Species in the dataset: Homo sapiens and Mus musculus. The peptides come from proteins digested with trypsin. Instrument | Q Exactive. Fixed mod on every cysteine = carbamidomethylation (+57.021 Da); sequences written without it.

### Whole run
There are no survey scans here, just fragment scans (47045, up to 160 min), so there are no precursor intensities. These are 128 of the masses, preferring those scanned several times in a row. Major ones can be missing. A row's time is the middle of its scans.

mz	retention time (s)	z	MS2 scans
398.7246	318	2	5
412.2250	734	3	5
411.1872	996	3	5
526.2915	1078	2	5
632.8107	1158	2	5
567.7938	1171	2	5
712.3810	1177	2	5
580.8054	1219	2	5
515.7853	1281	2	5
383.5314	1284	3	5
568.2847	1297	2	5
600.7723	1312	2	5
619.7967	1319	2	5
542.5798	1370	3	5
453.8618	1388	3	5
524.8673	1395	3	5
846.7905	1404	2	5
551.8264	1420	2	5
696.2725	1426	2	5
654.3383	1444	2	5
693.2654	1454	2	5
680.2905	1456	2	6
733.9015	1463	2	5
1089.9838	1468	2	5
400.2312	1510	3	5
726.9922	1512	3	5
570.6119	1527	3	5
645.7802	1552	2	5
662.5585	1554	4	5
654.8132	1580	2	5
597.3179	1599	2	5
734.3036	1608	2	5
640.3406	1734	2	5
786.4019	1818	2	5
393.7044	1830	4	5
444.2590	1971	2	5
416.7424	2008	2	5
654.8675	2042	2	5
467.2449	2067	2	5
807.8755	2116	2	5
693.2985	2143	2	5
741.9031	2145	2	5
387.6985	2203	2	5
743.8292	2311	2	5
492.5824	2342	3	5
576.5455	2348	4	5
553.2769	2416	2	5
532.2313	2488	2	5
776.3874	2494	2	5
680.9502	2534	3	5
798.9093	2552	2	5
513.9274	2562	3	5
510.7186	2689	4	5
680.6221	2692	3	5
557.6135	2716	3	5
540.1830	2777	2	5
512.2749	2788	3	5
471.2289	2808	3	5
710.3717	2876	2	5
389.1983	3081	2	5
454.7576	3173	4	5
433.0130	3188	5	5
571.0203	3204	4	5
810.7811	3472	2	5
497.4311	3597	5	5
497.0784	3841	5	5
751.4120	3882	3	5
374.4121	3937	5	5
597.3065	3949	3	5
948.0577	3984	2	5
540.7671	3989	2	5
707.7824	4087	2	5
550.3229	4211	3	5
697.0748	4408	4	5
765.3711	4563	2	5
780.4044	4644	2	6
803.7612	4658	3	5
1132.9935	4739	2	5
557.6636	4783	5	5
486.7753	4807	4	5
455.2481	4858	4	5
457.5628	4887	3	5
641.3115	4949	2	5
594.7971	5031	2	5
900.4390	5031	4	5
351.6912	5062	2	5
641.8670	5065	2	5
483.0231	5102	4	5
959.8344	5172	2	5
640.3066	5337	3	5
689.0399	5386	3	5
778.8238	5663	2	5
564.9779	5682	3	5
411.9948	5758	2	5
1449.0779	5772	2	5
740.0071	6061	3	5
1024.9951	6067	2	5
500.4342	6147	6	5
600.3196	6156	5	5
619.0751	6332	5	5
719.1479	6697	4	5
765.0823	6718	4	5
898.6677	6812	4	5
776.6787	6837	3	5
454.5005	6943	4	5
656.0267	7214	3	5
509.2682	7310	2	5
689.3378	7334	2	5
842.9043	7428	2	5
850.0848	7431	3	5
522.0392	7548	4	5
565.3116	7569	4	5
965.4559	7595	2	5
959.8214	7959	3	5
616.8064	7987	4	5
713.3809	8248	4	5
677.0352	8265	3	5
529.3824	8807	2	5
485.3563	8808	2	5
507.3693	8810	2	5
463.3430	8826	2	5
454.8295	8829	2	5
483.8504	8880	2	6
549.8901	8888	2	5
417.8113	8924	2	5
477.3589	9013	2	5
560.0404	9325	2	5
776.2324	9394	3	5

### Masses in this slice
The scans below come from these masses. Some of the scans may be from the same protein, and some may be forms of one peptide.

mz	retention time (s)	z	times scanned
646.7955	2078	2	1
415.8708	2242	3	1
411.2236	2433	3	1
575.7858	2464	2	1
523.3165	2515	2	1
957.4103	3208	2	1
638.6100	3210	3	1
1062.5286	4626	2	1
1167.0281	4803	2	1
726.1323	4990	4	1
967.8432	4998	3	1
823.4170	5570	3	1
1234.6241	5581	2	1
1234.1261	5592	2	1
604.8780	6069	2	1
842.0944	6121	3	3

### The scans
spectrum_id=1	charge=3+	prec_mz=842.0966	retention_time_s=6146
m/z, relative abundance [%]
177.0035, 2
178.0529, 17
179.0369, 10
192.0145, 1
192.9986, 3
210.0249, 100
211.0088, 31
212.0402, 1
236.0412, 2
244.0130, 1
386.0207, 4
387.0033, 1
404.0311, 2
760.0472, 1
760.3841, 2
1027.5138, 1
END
What each peak is: none made
Call: no peptide assigned

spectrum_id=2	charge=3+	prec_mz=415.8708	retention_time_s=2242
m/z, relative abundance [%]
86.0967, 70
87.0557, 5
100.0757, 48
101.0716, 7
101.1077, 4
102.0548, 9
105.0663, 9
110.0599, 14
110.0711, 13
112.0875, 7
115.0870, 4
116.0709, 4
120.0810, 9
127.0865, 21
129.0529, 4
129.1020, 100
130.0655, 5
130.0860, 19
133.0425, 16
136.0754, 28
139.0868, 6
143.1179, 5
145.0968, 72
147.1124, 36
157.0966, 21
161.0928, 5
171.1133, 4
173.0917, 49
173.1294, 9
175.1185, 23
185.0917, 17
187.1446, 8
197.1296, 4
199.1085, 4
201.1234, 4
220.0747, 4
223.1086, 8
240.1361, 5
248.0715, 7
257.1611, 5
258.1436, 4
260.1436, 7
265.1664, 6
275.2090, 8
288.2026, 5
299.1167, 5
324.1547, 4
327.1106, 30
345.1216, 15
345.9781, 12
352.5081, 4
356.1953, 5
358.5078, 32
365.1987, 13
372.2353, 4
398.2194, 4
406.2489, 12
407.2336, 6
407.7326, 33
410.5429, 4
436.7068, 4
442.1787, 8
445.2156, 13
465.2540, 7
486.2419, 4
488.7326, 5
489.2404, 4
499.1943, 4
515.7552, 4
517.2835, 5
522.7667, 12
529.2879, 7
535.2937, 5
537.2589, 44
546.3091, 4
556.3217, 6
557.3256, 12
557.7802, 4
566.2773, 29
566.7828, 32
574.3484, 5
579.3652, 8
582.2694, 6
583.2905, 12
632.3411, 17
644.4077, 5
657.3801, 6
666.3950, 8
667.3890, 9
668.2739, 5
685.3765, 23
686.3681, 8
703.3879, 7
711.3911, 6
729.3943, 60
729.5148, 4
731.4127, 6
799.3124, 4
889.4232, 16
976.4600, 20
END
What each peak is:
m/z 147.1124: y1
m/z 275.2090: y2
m/z 406.2489: y3
m/z 535.2937: y4
m/z 632.3411: y5
m/z 729.3943: y6
m/z 365.1987: y6++
m/z 889.4232: y7
m/z 445.2156: y7++
m/z 976.4600: y8
m/z 488.7326: y8++
m/z 537.2589: y9++
m/z 358.5078: y9+++
m/z 173.0917: b2
m/z 129.1020: y1-H2O
m/z 130.0860: y1-NH3
m/z 517.2835: y4-H2O
m/z 711.3911: y6-H2O
m/z 356.1953: y6-H2O++
m/z 436.7068: y7-NH3++
m/z 499.1943: b5-H2O
m/z 145.0968: a2
m/z 324.1547: int. PPE
m/z 327.1106: int. PSC-H2O
m/z 345.1216: int. PSC
m/z 583.2905: int. PPEMK
m/z 668.2739: int. PSCPPE
m/z 101.1077: K immonium
m/z 102.0548: E immonium
m/z 133.0425: C(cam) immonium
Call: ATPSCPPEMKK (almost certain)
From: Transmembrane protein 214 (TMEM214, Q6NUQ4)

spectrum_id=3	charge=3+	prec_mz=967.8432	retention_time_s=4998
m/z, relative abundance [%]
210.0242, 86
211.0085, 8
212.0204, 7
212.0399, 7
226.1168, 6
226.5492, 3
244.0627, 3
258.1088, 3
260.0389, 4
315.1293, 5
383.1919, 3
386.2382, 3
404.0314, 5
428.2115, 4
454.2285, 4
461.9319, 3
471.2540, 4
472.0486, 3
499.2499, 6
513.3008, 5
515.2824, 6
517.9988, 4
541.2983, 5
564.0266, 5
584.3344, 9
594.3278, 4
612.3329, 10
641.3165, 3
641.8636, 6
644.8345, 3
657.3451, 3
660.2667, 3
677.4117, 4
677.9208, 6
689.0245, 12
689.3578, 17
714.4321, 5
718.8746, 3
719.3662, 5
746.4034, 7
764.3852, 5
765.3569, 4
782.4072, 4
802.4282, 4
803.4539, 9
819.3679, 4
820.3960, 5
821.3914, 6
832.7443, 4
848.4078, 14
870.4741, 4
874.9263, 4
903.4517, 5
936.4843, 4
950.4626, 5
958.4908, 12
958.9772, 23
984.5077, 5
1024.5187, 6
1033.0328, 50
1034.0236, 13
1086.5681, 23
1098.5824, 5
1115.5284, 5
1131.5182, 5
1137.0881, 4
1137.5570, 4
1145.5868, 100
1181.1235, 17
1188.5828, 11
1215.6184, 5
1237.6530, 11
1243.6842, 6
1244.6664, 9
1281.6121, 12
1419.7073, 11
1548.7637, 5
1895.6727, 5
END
What each peak is:
m/z 870.4741: y10
m/z 984.5077: y19++
m/z 1033.0328: y20++
m/z 1145.5868: y22++
m/z 1181.1235: y23++
m/z 1237.6530: y24++
m/z 258.1088: b3
m/z 315.1293: b4
m/z 428.2115: b5
m/z 541.2983: b6
m/z 612.3329: b7
m/z 1024.5187: y20-NH3++
m/z 1137.0881: y22-NH3++
m/z 594.3278: b7-H2O
m/z 513.3008: a6
m/z 584.3344: a7
m/z 226.1168: int. PGA
Call: GAEGILAPQPPPPQQHQERPGAAAIGSAR (highly likely)
From: Ataxin-2-like protein (ATXN2L, Q8WWM7)

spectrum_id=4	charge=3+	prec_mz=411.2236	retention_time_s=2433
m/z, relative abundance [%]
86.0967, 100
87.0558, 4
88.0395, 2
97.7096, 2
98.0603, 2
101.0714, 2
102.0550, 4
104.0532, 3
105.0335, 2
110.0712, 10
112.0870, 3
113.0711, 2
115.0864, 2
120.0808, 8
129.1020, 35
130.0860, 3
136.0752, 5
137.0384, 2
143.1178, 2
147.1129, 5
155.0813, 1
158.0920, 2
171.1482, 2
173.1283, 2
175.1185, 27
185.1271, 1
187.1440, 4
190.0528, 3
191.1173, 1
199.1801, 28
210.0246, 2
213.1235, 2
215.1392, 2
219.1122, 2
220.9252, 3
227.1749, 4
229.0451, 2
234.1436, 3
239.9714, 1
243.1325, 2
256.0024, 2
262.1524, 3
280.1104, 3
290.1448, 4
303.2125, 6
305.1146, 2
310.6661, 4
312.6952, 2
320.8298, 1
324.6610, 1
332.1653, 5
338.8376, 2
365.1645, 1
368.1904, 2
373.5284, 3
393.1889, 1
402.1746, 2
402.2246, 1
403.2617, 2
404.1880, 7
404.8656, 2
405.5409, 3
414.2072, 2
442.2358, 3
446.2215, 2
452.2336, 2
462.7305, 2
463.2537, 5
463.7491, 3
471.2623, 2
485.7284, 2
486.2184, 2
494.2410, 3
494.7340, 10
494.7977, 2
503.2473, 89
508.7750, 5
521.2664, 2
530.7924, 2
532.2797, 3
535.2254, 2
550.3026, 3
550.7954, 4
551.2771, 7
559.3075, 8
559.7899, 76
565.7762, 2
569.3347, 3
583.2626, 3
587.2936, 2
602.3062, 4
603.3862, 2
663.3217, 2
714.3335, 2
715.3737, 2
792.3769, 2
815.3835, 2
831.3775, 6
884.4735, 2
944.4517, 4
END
What each peak is:
m/z 175.1185: y1
m/z 290.1448: y2
m/z 404.1880: y3
m/z 532.2797: y4
m/z 663.3217: y5
m/z 332.1653: y5++
m/z 503.2473: y8++
m/z 559.7899: y9++
m/z 373.5284: y9+++
m/z 227.1749: b2
m/z 569.3347: b5
m/z 158.0920: y1-NH3
m/z 494.2410: y8-H2O++
m/z 494.7340: y8-NH3++
m/z 551.2771: y9-NH3++
m/z 463.2537: b8-NH3++
m/z 199.1801: a2
m/z 86.0967: L/I immonium
m/z 87.0558: N immonium
m/z 88.0395: D immonium
m/z 102.0550: E immonium
m/z 104.0532: M immonium
m/z 112.0870: R-NH3 immonium
Call: LIGREMKNDR (almost certain)
From: Zinc finger CCHC domain-containing protein 17 (ZCCHC17, Q9NP64)

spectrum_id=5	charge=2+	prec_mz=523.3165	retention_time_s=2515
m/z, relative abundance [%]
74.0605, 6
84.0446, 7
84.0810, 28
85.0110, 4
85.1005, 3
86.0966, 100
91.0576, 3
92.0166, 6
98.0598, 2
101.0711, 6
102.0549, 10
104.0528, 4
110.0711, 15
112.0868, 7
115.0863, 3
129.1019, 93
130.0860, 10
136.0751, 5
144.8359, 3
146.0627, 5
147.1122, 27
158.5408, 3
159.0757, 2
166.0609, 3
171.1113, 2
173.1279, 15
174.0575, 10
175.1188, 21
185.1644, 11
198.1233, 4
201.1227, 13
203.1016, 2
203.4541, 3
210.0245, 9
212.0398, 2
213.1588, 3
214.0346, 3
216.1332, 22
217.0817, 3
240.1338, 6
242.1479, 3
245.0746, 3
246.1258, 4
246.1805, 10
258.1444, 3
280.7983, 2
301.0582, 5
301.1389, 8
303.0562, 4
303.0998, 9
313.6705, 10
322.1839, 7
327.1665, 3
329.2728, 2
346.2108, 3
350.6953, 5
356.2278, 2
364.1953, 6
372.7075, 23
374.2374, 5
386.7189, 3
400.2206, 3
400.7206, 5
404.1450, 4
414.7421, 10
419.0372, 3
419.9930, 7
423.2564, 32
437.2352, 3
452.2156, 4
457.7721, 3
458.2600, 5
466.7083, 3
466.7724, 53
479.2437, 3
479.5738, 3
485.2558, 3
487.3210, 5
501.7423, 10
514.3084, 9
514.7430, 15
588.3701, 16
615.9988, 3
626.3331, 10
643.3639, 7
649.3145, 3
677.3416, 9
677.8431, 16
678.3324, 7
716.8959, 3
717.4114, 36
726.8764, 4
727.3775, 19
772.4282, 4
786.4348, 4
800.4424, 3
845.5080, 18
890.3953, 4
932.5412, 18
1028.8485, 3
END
What each peak is:
m/z 147.1122: y1
m/z 246.1805: y2
m/z 374.2374: y3
m/z 487.3210: y4
m/z 588.3701: y5
m/z 717.4114: y6
m/z 845.5080: y7
m/z 423.2564: y7++
m/z 932.5412: y8
m/z 466.7724: y8++
m/z 201.1227: b2
m/z 458.2600: b4
m/z 800.4424: b7
m/z 129.1019: y1-H2O
m/z 130.0860: y1-NH3
m/z 356.2278: y3-H2O
m/z 350.6953: y6-NH3++
m/z 414.7421: y7-NH3++
m/z 457.7721: y8-H2O++
m/z 173.1279: a2
m/z 514.3084: precursor-H2O++
m/z 198.1233: int. SK-H2O
m/z 216.1332: int. SK
m/z 240.1338: int. KE-H2O
m/z 242.1479: int. IQ
m/z 258.1444: int. KE
m/z 74.0605: T immonium
m/z 84.0446: E-H2O immonium
m/z 84.0810: K-NH3 immonium
m/z 86.0966: L/I immonium
m/z 101.0711: Q immonium
m/z 102.0549: E immonium
Call: ISKETIQVK (almost certain)
From: Transcription initiation factor TFIID subunit 3 (TAF3, Q5VWG9)

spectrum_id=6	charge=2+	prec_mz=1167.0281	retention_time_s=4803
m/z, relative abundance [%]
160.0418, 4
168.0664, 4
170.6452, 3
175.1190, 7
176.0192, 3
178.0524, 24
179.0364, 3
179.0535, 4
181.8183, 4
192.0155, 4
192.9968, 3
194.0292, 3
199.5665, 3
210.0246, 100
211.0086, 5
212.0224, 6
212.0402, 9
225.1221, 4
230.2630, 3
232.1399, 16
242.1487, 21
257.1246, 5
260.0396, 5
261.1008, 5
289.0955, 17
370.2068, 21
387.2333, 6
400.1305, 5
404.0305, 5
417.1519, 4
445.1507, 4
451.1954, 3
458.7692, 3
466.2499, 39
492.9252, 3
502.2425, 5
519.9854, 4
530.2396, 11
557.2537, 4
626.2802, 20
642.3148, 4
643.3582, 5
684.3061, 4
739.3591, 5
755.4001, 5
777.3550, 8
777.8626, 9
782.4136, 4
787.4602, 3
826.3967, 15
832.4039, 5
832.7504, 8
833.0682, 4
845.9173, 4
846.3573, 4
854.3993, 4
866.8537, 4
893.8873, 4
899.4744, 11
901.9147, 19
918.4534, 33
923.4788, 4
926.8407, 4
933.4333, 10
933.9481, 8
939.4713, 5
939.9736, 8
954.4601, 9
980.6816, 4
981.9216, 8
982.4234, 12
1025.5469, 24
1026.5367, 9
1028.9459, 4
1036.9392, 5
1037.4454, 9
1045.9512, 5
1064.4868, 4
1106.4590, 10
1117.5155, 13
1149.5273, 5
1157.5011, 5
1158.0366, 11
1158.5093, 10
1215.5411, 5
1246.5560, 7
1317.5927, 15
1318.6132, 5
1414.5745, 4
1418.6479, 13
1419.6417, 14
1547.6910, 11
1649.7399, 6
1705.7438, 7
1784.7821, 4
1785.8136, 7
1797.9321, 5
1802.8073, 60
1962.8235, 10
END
What each peak is: none made
Call: no confident match
Several fragments fit a peptide of similar m/z: IQQCPGTETAEYQSLCPHGR, 2+, precursor 1166.53. Ions: y1 175.1190, y2 232.1399, b2 242.1487, b3 370.2068, y4 466.2499, b4 530.2396, y5 626.2802, y7 826.3967, y8 954.4601, y9 1117.5155, y10 1246.5560, y11 1317.5927, y12 1418.6479, y13 1547.6910, y16 1802.8073

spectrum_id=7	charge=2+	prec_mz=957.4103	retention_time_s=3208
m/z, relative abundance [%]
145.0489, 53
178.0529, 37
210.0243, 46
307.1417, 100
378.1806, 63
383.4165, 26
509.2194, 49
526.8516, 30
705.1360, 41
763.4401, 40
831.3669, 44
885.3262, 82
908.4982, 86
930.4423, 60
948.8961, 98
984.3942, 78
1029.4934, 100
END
What each peak is:
m/z 307.1417: y2
m/z 378.1806: y3
m/z 509.2194: y4
m/z 885.3262: y7
m/z 984.3942: y8
m/z 831.3669: b8
m/z 930.4423: b9
m/z 1029.4934: b10
m/z 948.8961: precursor-NH3++
Call: KGSSNNQDVVTCDMACK (highly likely)
From: Transmembrane protein 214 (TMEM214, Q6NUQ4)

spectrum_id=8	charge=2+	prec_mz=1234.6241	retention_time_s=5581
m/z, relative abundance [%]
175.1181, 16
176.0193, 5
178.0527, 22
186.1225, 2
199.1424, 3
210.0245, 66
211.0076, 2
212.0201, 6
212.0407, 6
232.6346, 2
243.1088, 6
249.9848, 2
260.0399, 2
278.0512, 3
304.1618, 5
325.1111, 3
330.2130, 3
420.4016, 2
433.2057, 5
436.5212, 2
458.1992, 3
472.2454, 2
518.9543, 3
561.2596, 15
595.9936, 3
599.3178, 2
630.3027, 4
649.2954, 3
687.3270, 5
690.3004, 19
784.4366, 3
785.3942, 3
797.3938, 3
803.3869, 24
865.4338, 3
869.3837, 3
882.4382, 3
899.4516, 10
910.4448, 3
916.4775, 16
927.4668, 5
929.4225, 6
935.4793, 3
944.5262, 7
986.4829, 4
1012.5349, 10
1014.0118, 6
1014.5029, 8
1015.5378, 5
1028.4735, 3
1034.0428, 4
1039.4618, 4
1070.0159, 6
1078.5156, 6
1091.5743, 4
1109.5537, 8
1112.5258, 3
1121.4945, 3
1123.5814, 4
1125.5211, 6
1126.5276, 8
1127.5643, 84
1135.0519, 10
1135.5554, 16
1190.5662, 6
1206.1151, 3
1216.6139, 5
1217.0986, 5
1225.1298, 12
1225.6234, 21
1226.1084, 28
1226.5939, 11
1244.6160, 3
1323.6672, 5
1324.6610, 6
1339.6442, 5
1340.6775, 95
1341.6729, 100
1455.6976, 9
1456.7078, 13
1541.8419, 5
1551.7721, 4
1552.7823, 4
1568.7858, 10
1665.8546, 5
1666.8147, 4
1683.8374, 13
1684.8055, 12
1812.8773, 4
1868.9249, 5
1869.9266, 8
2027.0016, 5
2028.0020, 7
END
What each peak is:
m/z 175.1181: y1
m/z 304.1618: y2
m/z 433.2057: y3
m/z 561.2596: y4
m/z 690.3004: y5
m/z 803.3869: y6
m/z 916.4775: y7
m/z 1015.5378: y8
m/z 1244.6160: y10
m/z 1341.6729: y11
m/z 1456.7078: y12
m/z 785.3942: y13++
m/z 1684.8055: y14
m/z 1812.8773: y15
m/z 1869.9266: y16
m/z 935.4793: y16++
m/z 2028.0020: y18
m/z 1014.5029: y18++
m/z 1078.5156: y19++
m/z 1135.5554: y20++
m/z 199.1424: b2
m/z 599.3178: b6
m/z 784.4366: b8
m/z 899.4516: b9
m/z 1012.5349: b10
m/z 1127.5643: b11
m/z 1339.6442: b13
m/z 1552.7823: b15
m/z 1665.8546: b16
m/z 1226.5939: y10-H2O
m/z 1323.6672: y11-H2O
m/z 1324.6610: y11-NH3
m/z 1551.7721: y13-H2O
m/z 1666.8147: y14-H2O
m/z 1070.0159: y19-NH3++
m/z 1126.5276: y20-H2O++
m/z 882.4382: b9-NH3
m/z 1109.5537: b11-H2O
m/z 1225.6234: precursor-H2O++
m/z 1226.1084: precursor-NH3++
m/z 186.1225: int. GK
m/z 243.1088: int. NQ
m/z 472.2454: int. KDLD
Call: VVNQGTGKDLDPN(deam)NVIIEQEER (more likely than not); else VVNQGTGKDLDPNN(deam)VIIEQEER (less likely)
From: Zinc finger CCHC domain-containing protein 17 (ZCCHC17, Q9NP64)

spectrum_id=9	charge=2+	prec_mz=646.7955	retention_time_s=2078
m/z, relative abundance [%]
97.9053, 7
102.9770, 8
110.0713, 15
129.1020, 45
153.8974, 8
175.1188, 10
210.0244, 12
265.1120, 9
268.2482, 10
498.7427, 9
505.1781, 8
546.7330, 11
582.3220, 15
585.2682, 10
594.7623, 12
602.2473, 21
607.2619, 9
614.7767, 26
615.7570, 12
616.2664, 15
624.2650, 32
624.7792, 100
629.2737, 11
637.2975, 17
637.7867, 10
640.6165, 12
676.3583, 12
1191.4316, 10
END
What each peak is: none made
Call: unknown

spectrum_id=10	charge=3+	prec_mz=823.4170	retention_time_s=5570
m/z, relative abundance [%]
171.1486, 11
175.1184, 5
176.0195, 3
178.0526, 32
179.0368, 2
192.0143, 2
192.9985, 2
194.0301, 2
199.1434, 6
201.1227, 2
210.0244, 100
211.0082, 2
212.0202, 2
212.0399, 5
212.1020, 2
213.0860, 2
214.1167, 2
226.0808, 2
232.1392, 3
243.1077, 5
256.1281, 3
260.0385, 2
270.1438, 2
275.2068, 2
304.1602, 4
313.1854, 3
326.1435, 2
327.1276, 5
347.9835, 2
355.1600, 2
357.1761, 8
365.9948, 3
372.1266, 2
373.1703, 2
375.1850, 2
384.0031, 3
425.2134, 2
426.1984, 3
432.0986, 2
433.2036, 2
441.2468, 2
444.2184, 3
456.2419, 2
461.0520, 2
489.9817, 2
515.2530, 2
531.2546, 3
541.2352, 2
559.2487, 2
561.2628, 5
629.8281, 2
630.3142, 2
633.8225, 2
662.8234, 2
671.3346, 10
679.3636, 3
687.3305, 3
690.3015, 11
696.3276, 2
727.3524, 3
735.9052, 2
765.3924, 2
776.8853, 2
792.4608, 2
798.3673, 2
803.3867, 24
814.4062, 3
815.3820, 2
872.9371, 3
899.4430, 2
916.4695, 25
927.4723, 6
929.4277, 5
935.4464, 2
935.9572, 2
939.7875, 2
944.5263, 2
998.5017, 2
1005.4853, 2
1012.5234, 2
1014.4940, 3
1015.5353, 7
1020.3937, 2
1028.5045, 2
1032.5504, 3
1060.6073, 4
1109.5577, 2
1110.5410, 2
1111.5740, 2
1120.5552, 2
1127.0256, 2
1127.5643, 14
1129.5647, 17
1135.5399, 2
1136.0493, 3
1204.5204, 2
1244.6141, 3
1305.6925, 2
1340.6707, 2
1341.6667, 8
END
What each peak is:
m/z 175.1184: y1
m/z 304.1602: y2
m/z 433.2036: y3
m/z 561.2628: y4
m/z 690.3015: y5
m/z 803.3867: y6
m/z 916.4695: y7
m/z 1015.5353: y8
m/z 1129.5647: y9
m/z 1244.6141: y10
m/z 1341.6667: y11
m/z 671.3346: y11++
m/z 935.4464: y16++
m/z 1014.4940: y18++
m/z 1135.5399: y20++
m/z 199.1434: b2
m/z 313.1854: b3
m/z 441.2468: b4
m/z 899.4430: b9
m/z 1012.5234: b10
m/z 1127.5643: b11
m/z 727.3524: b14++
m/z 776.8853: b15++
m/z 998.5017: y8-NH3
m/z 1111.5740: y9-H2O
m/z 662.8234: y11-NH3++
m/z 1005.4853: y18-H2O++
m/z 1127.0256: y20-NH3++
m/z 1109.5577: b11-H2O
m/z 1110.5410: b11-NH3
m/z 171.1486: a2
m/z 327.1276: int. PN(deam)N
m/z 426.1984: int. PN(deam)NV
m/z 1136.0493: y20++ isotope
Call: VVNQGTGKDLDPN(deam)NVIIEQEER (highly likely); else VVNQGTGKDLDPNN(deam)VIIEQEER (less likely)
From: Zinc finger CCHC domain-containing protein 17 (ZCCHC17, Q9NP64)

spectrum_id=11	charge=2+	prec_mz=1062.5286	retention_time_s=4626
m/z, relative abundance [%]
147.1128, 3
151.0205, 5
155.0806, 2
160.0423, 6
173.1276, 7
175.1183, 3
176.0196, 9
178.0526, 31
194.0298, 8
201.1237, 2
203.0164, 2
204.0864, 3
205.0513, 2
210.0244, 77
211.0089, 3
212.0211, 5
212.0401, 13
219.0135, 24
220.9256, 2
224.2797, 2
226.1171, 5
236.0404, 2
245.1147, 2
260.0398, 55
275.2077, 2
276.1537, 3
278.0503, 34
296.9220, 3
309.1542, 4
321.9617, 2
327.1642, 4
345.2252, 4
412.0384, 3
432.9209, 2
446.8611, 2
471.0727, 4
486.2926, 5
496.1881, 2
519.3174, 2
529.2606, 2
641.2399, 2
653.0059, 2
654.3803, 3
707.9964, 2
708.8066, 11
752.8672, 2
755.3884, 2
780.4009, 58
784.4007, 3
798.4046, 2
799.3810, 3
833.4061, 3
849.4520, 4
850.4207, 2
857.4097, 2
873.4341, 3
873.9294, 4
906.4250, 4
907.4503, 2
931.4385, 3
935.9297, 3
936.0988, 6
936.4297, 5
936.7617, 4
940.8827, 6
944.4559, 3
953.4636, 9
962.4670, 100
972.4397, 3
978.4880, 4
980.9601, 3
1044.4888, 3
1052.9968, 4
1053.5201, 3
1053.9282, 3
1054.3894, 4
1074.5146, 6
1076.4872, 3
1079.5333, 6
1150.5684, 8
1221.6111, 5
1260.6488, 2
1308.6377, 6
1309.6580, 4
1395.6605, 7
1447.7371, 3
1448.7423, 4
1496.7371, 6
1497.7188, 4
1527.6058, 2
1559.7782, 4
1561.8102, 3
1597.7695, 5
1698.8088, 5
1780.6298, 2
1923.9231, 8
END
What each peak is:
m/z 147.1128: y1
m/z 275.2077: y2
m/z 849.4520: y7
m/z 978.4880: y8
m/z 1079.5333: y9
m/z 1150.5684: y10
m/z 1221.6111: y11
m/z 1308.6377: y12
m/z 1395.6605: y13
m/z 1496.7371: y14
m/z 1597.7695: y15
m/z 799.3810: y15++
m/z 1698.8088: y16
m/z 1923.9231: y19
m/z 962.4670: y19++
m/z 201.1237: b2
m/z 953.4636: y19-H2O++
m/z 798.4046: b9-H2O
m/z 980.9601: b20-NH3++
m/z 173.1276: a2
m/z 1053.5201: precursor-H2O++
m/z 226.1171: int. PGA
m/z 327.1642: int. PGAT
m/z 529.2606: int. PGATTT
Call: TVPGATTTSSAATETMENVKK (almost certain)
From: Transcription initiation factor TFIID subunit 4 (TAF4, O00268)

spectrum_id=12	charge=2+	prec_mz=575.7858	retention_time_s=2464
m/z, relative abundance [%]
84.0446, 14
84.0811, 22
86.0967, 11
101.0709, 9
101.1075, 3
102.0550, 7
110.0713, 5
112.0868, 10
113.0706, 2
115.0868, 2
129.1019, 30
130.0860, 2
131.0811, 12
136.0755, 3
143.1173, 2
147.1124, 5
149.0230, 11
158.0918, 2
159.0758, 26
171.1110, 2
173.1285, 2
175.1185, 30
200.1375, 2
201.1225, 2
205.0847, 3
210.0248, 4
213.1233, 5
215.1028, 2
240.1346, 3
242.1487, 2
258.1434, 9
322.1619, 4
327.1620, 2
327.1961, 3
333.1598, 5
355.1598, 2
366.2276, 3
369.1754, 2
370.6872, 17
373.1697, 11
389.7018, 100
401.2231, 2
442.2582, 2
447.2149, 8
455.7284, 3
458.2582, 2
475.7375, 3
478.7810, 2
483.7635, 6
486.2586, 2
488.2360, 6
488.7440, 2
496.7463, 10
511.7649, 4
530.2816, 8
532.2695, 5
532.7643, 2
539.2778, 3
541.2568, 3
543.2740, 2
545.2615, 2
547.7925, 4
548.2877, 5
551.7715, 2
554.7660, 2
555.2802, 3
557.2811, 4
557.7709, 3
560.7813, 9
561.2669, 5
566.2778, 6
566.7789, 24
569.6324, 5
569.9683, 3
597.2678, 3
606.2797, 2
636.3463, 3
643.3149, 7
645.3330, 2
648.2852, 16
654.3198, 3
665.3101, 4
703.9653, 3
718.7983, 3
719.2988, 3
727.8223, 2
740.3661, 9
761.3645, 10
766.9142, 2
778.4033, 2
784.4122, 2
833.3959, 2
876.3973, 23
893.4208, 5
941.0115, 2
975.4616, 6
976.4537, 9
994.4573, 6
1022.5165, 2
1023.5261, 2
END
What each peak is:
m/z 175.1185: y1
m/z 665.3101: y5
m/z 333.1598: y5++
m/z 778.4033: y6
m/z 389.7018: y6++
m/z 893.4208: y7
m/z 447.2149: y7++
m/z 496.7463: y8++
m/z 532.2695: y9++
m/z 159.0758: b2
m/z 258.1434: b3
m/z 373.1697: b4
m/z 486.2586: b5
m/z 976.4537: b9
m/z 158.0918: y1-NH3
m/z 401.2231: y3-NH3
m/z 648.2852: y5-NH3
m/z 761.3645: y6-NH3
m/z 876.3973: y7-NH3
m/z 975.4616: y8-NH3
m/z 488.2360: y8-NH3++
m/z 240.1346: b3-H2O
m/z 355.1598: b4-H2O
m/z 555.2802: b6-H2O
m/z 131.0811: a2
m/z 458.2582: a5
m/z 566.7789: precursor-H2O++
m/z 143.1173: int. AV-CO
m/z 171.1110: int. AV
m/z 173.1285: int. LS-CO
m/z 201.1225: int. LS
m/z 215.1028: int. VD
m/z 86.0967: L/I immonium
m/z 112.0868: R-NH3 immonium
Call: SAVDLSCSRR (almost certain)
From: Plakophilin-3 (PKP3, Q9Y446)

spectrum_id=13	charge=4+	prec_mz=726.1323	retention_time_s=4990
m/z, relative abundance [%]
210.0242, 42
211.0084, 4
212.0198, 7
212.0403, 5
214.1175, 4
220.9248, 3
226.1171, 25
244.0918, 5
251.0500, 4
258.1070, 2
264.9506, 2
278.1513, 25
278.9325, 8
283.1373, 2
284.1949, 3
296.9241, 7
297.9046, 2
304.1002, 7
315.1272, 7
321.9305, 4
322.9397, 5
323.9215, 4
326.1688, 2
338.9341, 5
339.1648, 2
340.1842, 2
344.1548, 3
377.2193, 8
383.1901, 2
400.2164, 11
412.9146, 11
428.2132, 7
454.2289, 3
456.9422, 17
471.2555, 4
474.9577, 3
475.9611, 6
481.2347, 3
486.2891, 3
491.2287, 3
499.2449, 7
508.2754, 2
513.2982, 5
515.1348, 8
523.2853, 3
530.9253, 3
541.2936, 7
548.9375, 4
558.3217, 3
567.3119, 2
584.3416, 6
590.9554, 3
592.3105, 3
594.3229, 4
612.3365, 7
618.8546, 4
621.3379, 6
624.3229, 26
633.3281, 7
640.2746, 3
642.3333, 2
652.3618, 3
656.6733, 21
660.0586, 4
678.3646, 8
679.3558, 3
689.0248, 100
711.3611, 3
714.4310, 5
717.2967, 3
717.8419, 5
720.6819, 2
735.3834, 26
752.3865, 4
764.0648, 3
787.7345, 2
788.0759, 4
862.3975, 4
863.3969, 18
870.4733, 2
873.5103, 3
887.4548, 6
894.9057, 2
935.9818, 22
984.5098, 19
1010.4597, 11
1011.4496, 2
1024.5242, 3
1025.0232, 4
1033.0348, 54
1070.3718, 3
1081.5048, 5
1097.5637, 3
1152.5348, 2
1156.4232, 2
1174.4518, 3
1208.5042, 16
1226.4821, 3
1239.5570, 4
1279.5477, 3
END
Same neutral mass as scan 3, at another charge and at about the same time. Recurring here: that scan's b3, b4, b5, b6, b7, y10, y19++ and y20++.
What each peak is:
m/z 870.4733: y10
m/z 642.3333: y13++
m/z 887.4548: y17++
m/z 935.9818: y18++
m/z 624.3229: y18+++
m/z 984.5098: y19++
m/z 656.6733: y19+++
m/z 1033.0348: y20++
m/z 689.0248: y20+++
m/z 764.0648: y22+++
m/z 787.7345: y23+++
m/z 258.1070: b3
m/z 315.1272: b4
m/z 428.2132: b5
m/z 541.2936: b6
m/z 612.3365: b7
m/z 633.3281: y13-H2O++
m/z 1024.5242: y20-NH3++
m/z 523.2853: b6-H2O
m/z 594.3229: b7-H2O
m/z 400.2164: a5
m/z 513.2982: a6
m/z 584.3416: a7
m/z 214.1175: int. AAA
m/z 226.1171: int. PGA
m/z 284.1949: int. GIL
m/z 788.0759: y23+++ isotope
m/z 1025.0232: y20-NH3++ isotope
Call: GAEGILAPQPPPPQQHQERPGAAAIGSAR (highly likely)
From: Ataxin-2-like protein (ATXN2L, Q8WWM7)

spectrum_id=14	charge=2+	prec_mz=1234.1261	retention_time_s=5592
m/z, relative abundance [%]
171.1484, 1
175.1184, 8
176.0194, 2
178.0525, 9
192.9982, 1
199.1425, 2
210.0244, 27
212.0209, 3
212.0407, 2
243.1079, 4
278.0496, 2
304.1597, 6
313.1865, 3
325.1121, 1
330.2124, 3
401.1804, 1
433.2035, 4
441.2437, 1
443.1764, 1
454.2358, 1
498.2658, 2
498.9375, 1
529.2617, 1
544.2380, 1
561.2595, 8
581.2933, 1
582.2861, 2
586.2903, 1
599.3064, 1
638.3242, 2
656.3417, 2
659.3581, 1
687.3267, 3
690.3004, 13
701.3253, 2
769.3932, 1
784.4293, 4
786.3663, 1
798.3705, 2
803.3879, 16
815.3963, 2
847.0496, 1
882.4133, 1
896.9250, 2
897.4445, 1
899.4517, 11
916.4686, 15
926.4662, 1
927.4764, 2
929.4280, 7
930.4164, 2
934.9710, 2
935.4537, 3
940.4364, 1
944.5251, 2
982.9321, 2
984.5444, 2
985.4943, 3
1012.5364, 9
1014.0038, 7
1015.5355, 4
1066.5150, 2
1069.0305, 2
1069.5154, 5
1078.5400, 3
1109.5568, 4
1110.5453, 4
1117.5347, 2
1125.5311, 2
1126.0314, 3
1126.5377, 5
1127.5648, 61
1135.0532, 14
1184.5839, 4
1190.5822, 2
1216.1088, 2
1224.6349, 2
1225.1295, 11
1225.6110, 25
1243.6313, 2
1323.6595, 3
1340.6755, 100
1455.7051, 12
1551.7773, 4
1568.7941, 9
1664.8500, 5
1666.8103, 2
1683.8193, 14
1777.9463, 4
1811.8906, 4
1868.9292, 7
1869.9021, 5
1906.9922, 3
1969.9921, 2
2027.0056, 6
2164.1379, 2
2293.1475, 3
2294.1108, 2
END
Compared with scan 10, this peptide measures about 0.99 Da lighter. Shared peaks include scan 10's y1, y2, y3, y4, y5, y6, y7 and y8. Moved by the same mass, divided by the ion's charge: that scan's y10 to 1243.6313, y11 to 1340.6755, y16++ to 934.9710, y18++ to 1014.0038, y20++ to 1135.0532.
What each peak is:
m/z 175.1184: y1
m/z 304.1597: y2
m/z 433.2035: y3
m/z 561.2595: y4
m/z 690.3004: y5
m/z 803.3879: y6
m/z 916.4686: y7
m/z 1015.5355: y8
m/z 1243.6313: y10
m/z 1340.6755: y11
m/z 1455.7051: y12
m/z 1568.7941: y13
m/z 1683.8193: y14
m/z 1811.8906: y15
m/z 1868.9292: y16
m/z 934.9710: y16++
m/z 1969.9921: y17
m/z 985.4943: y17++
m/z 2027.0056: y18
m/z 1014.0038: y18++
m/z 1135.0532: y20++
m/z 1184.5839: y21++
m/z 199.1425: b2
m/z 313.1865: b3
m/z 441.2437: b4
m/z 498.2658: b5
m/z 599.3064: b6
m/z 656.3417: b7
m/z 784.4293: b8
m/z 899.4517: b9
m/z 1012.5364: b10
m/z 1127.5648: b11
m/z 1224.6349: b12
m/z 1551.7773: b15
m/z 1664.8500: b16
m/z 1777.9463: b17
m/z 1906.9922: b18
m/z 2293.1475: b21
m/z 544.2380: y4-NH3
m/z 786.3663: y6-NH3
m/z 1323.6595: y11-NH3
m/z 1666.8103: y14-NH3
m/z 897.4445: y15-H2O++
m/z 926.4662: y16-NH3++
m/z 1069.0305: y19-H2O++
m/z 1069.5154: y19-NH3++
m/z 1126.0314: y20-H2O++
m/z 1126.5377: y20-NH3++
m/z 581.2933: b6-H2O
m/z 582.2861: b6-NH3
m/z 638.3242: b7-H2O
m/z 1109.5568: b11-H2O
m/z 1110.5453: b11-NH3
m/z 171.1484: a2
m/z 984.5444: a10
m/z 1225.1295: precursor-H2O++
m/z 1225.6110: precursor-NH3++
m/z 243.1079: int. NQ
Call: VVNQGTGKDLDPNNVIIEQEER (almost certain)
From: Zinc finger CCHC domain-containing protein 17 (ZCCHC17, Q9NP64)

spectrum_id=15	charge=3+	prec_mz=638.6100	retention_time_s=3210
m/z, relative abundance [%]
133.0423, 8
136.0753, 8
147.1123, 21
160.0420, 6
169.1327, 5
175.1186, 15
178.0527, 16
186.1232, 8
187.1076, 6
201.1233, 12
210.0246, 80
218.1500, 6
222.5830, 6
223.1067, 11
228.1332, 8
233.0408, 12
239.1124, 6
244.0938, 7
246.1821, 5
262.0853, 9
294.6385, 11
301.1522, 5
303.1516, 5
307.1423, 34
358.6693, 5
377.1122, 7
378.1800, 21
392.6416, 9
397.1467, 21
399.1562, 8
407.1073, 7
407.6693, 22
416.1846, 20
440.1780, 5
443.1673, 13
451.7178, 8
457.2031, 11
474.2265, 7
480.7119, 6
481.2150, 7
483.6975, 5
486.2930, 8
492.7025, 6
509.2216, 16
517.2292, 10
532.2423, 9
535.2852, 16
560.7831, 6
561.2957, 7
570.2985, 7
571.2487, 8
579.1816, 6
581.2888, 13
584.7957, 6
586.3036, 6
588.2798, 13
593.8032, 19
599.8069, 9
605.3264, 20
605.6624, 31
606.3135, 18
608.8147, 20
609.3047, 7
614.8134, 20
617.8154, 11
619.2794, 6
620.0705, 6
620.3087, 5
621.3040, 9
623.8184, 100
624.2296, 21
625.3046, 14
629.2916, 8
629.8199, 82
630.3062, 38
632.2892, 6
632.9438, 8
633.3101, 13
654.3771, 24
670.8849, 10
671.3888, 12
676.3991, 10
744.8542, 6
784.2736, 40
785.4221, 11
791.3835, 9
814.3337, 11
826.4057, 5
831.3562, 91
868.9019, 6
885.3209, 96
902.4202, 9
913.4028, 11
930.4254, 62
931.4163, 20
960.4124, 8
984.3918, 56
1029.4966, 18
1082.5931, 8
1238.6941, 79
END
Same neutral mass as scan 7, at another charge and at about the same time. Shared peaks include that scan's b8, b9, b10, y2, y3, y4, y7 and y8.
What each peak is:
m/z 147.1123: y1
m/z 307.1423: y2
m/z 378.1800: y3
m/z 509.2216: y4
m/z 784.2736: y6
m/z 392.6416: y6++
m/z 885.3209: y7
m/z 443.1673: y7++
m/z 984.3918: y8
m/z 492.7025: y8++
m/z 186.1232: b2
m/z 474.2265: b5
m/z 588.2798: b6
m/z 294.6385: b6++
m/z 358.6693: b7++
m/z 831.3562: b8
m/z 416.1846: b8++
m/z 930.4254: b9
m/z 1029.4966: b10
m/z 483.6975: y8-H2O++
m/z 457.2031: b5-NH3
m/z 571.2487: b6-NH3
m/z 814.3337: b8-NH3
m/z 407.6693: b8-NH3++
m/z 913.4028: b9-NH3
m/z 632.9438: precursor-NH3+++
m/z 377.1122: int. TCD
m/z 407.1073: int. CDM
m/z 133.0423: C(cam) immonium
Call: KGSSNNQDVVTCDMACK (almost certain)
From: Transmembrane protein 214 (TMEM214, Q6NUQ4)

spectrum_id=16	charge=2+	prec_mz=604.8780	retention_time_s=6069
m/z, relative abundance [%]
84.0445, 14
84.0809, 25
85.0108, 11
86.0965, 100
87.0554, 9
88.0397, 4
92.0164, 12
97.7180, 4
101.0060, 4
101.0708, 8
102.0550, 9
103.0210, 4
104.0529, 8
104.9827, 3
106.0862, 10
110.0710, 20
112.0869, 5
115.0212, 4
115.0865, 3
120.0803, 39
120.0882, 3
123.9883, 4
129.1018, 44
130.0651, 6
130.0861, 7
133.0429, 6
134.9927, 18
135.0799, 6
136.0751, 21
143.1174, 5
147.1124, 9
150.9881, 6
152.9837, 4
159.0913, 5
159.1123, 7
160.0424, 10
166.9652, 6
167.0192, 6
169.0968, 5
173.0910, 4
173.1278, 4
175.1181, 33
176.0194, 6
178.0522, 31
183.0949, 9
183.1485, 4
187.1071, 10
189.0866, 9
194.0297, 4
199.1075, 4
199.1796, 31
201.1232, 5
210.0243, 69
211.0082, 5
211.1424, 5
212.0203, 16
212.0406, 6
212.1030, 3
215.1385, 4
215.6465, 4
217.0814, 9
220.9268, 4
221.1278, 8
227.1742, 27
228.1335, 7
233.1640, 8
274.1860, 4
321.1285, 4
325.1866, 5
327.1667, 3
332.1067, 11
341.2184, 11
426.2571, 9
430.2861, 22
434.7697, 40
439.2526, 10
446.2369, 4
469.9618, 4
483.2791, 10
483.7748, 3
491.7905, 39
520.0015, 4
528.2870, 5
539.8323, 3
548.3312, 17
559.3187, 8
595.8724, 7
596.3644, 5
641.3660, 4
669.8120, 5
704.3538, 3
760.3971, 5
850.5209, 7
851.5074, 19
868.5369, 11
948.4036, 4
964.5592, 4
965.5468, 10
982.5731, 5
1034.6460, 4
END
What each peak is:
m/z 175.1181: y1
m/z 274.1860: y2
m/z 430.2861: y3
m/z 868.5369: y7
m/z 434.7697: y7++
m/z 982.5731: y8
m/z 491.7905: y8++
m/z 548.3312: y9++
m/z 227.1742: b2
m/z 341.2184: b3
m/z 528.2870: y4-NH3
m/z 641.3660: y5-NH3
m/z 850.5209: y7-H2O
m/z 851.5074: y7-NH3
m/z 426.2571: y7-NH3++
m/z 964.5592: y8-H2O
m/z 965.5468: y8-NH3
m/z 483.2791: y8-NH3++
m/z 199.1796: a2
m/z 595.8724: precursor-H2O++
m/z 596.3644: precursor-NH3++
m/z 325.1866: int. LNP
m/z 439.2526: int. PLLD
m/z 86.0965: L/I immonium
m/z 87.0554: N immonium
m/z 88.0397: D immonium
m/z 112.0869: R-NH3 immonium
Call: ILNPLLDRVR (almost certain)
From: Plakophilin-3 (PKP3, Q9Y446)

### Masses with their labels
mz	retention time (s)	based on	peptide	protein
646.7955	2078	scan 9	unassigned	-
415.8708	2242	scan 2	ATPSCPPEMKK	TMEM214
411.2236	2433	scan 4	LIGREMKNDR	ZCCHC17
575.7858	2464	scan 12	SAVDLSCSRR	PKP3
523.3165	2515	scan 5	ISKETIQVK	TAF3
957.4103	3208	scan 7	KGSSNNQDVVTCDMACK	TMEM214
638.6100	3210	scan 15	KGSSNNQDVVTCDMACK	TMEM214
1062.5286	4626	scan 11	TVPGATTTSSAATETMENVKK	TAF4
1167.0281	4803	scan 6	unassigned	-
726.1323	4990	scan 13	GAEGILAPQPPPPQQHQERPGAAAIGSAR	ATXN2L
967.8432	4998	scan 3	GAEGILAPQPPPPQQHQERPGAAAIGSAR	ATXN2L
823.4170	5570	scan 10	VVNQGTGKDLDPN(deam)NVIIEQEER (site uncertain)	ZCCHC17
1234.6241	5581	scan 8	VVNQGTGKDLDPN(deam)NVIIEQEER (site uncertain)	ZCCHC17
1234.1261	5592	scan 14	VVNQGTGKDLDPNNVIIEQEER	ZCCHC17
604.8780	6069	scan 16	ILNPLLDRVR	PKP3
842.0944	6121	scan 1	unassigned	-

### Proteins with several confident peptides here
- Scans 2, 7 and 15: 2 peptides of Transmembrane protein 214 (TMEM214, Q6NUQ4). These scans cover residues 373-383 and 453-469 of its 689 residues.
- Scans 4, 8, 10 and 14: 2 peptides of Zinc finger CCHC domain-containing protein 17 (ZCCHC17, Q9NP64). These scans cover residues 71-80 and 89-110 of its 241 residues.
- Scans 12 and 16: 2 peptides of Plakophilin-3 (PKP3, Q9Y446). These scans cover residues 123-132 and 656-665 of its 797 residues.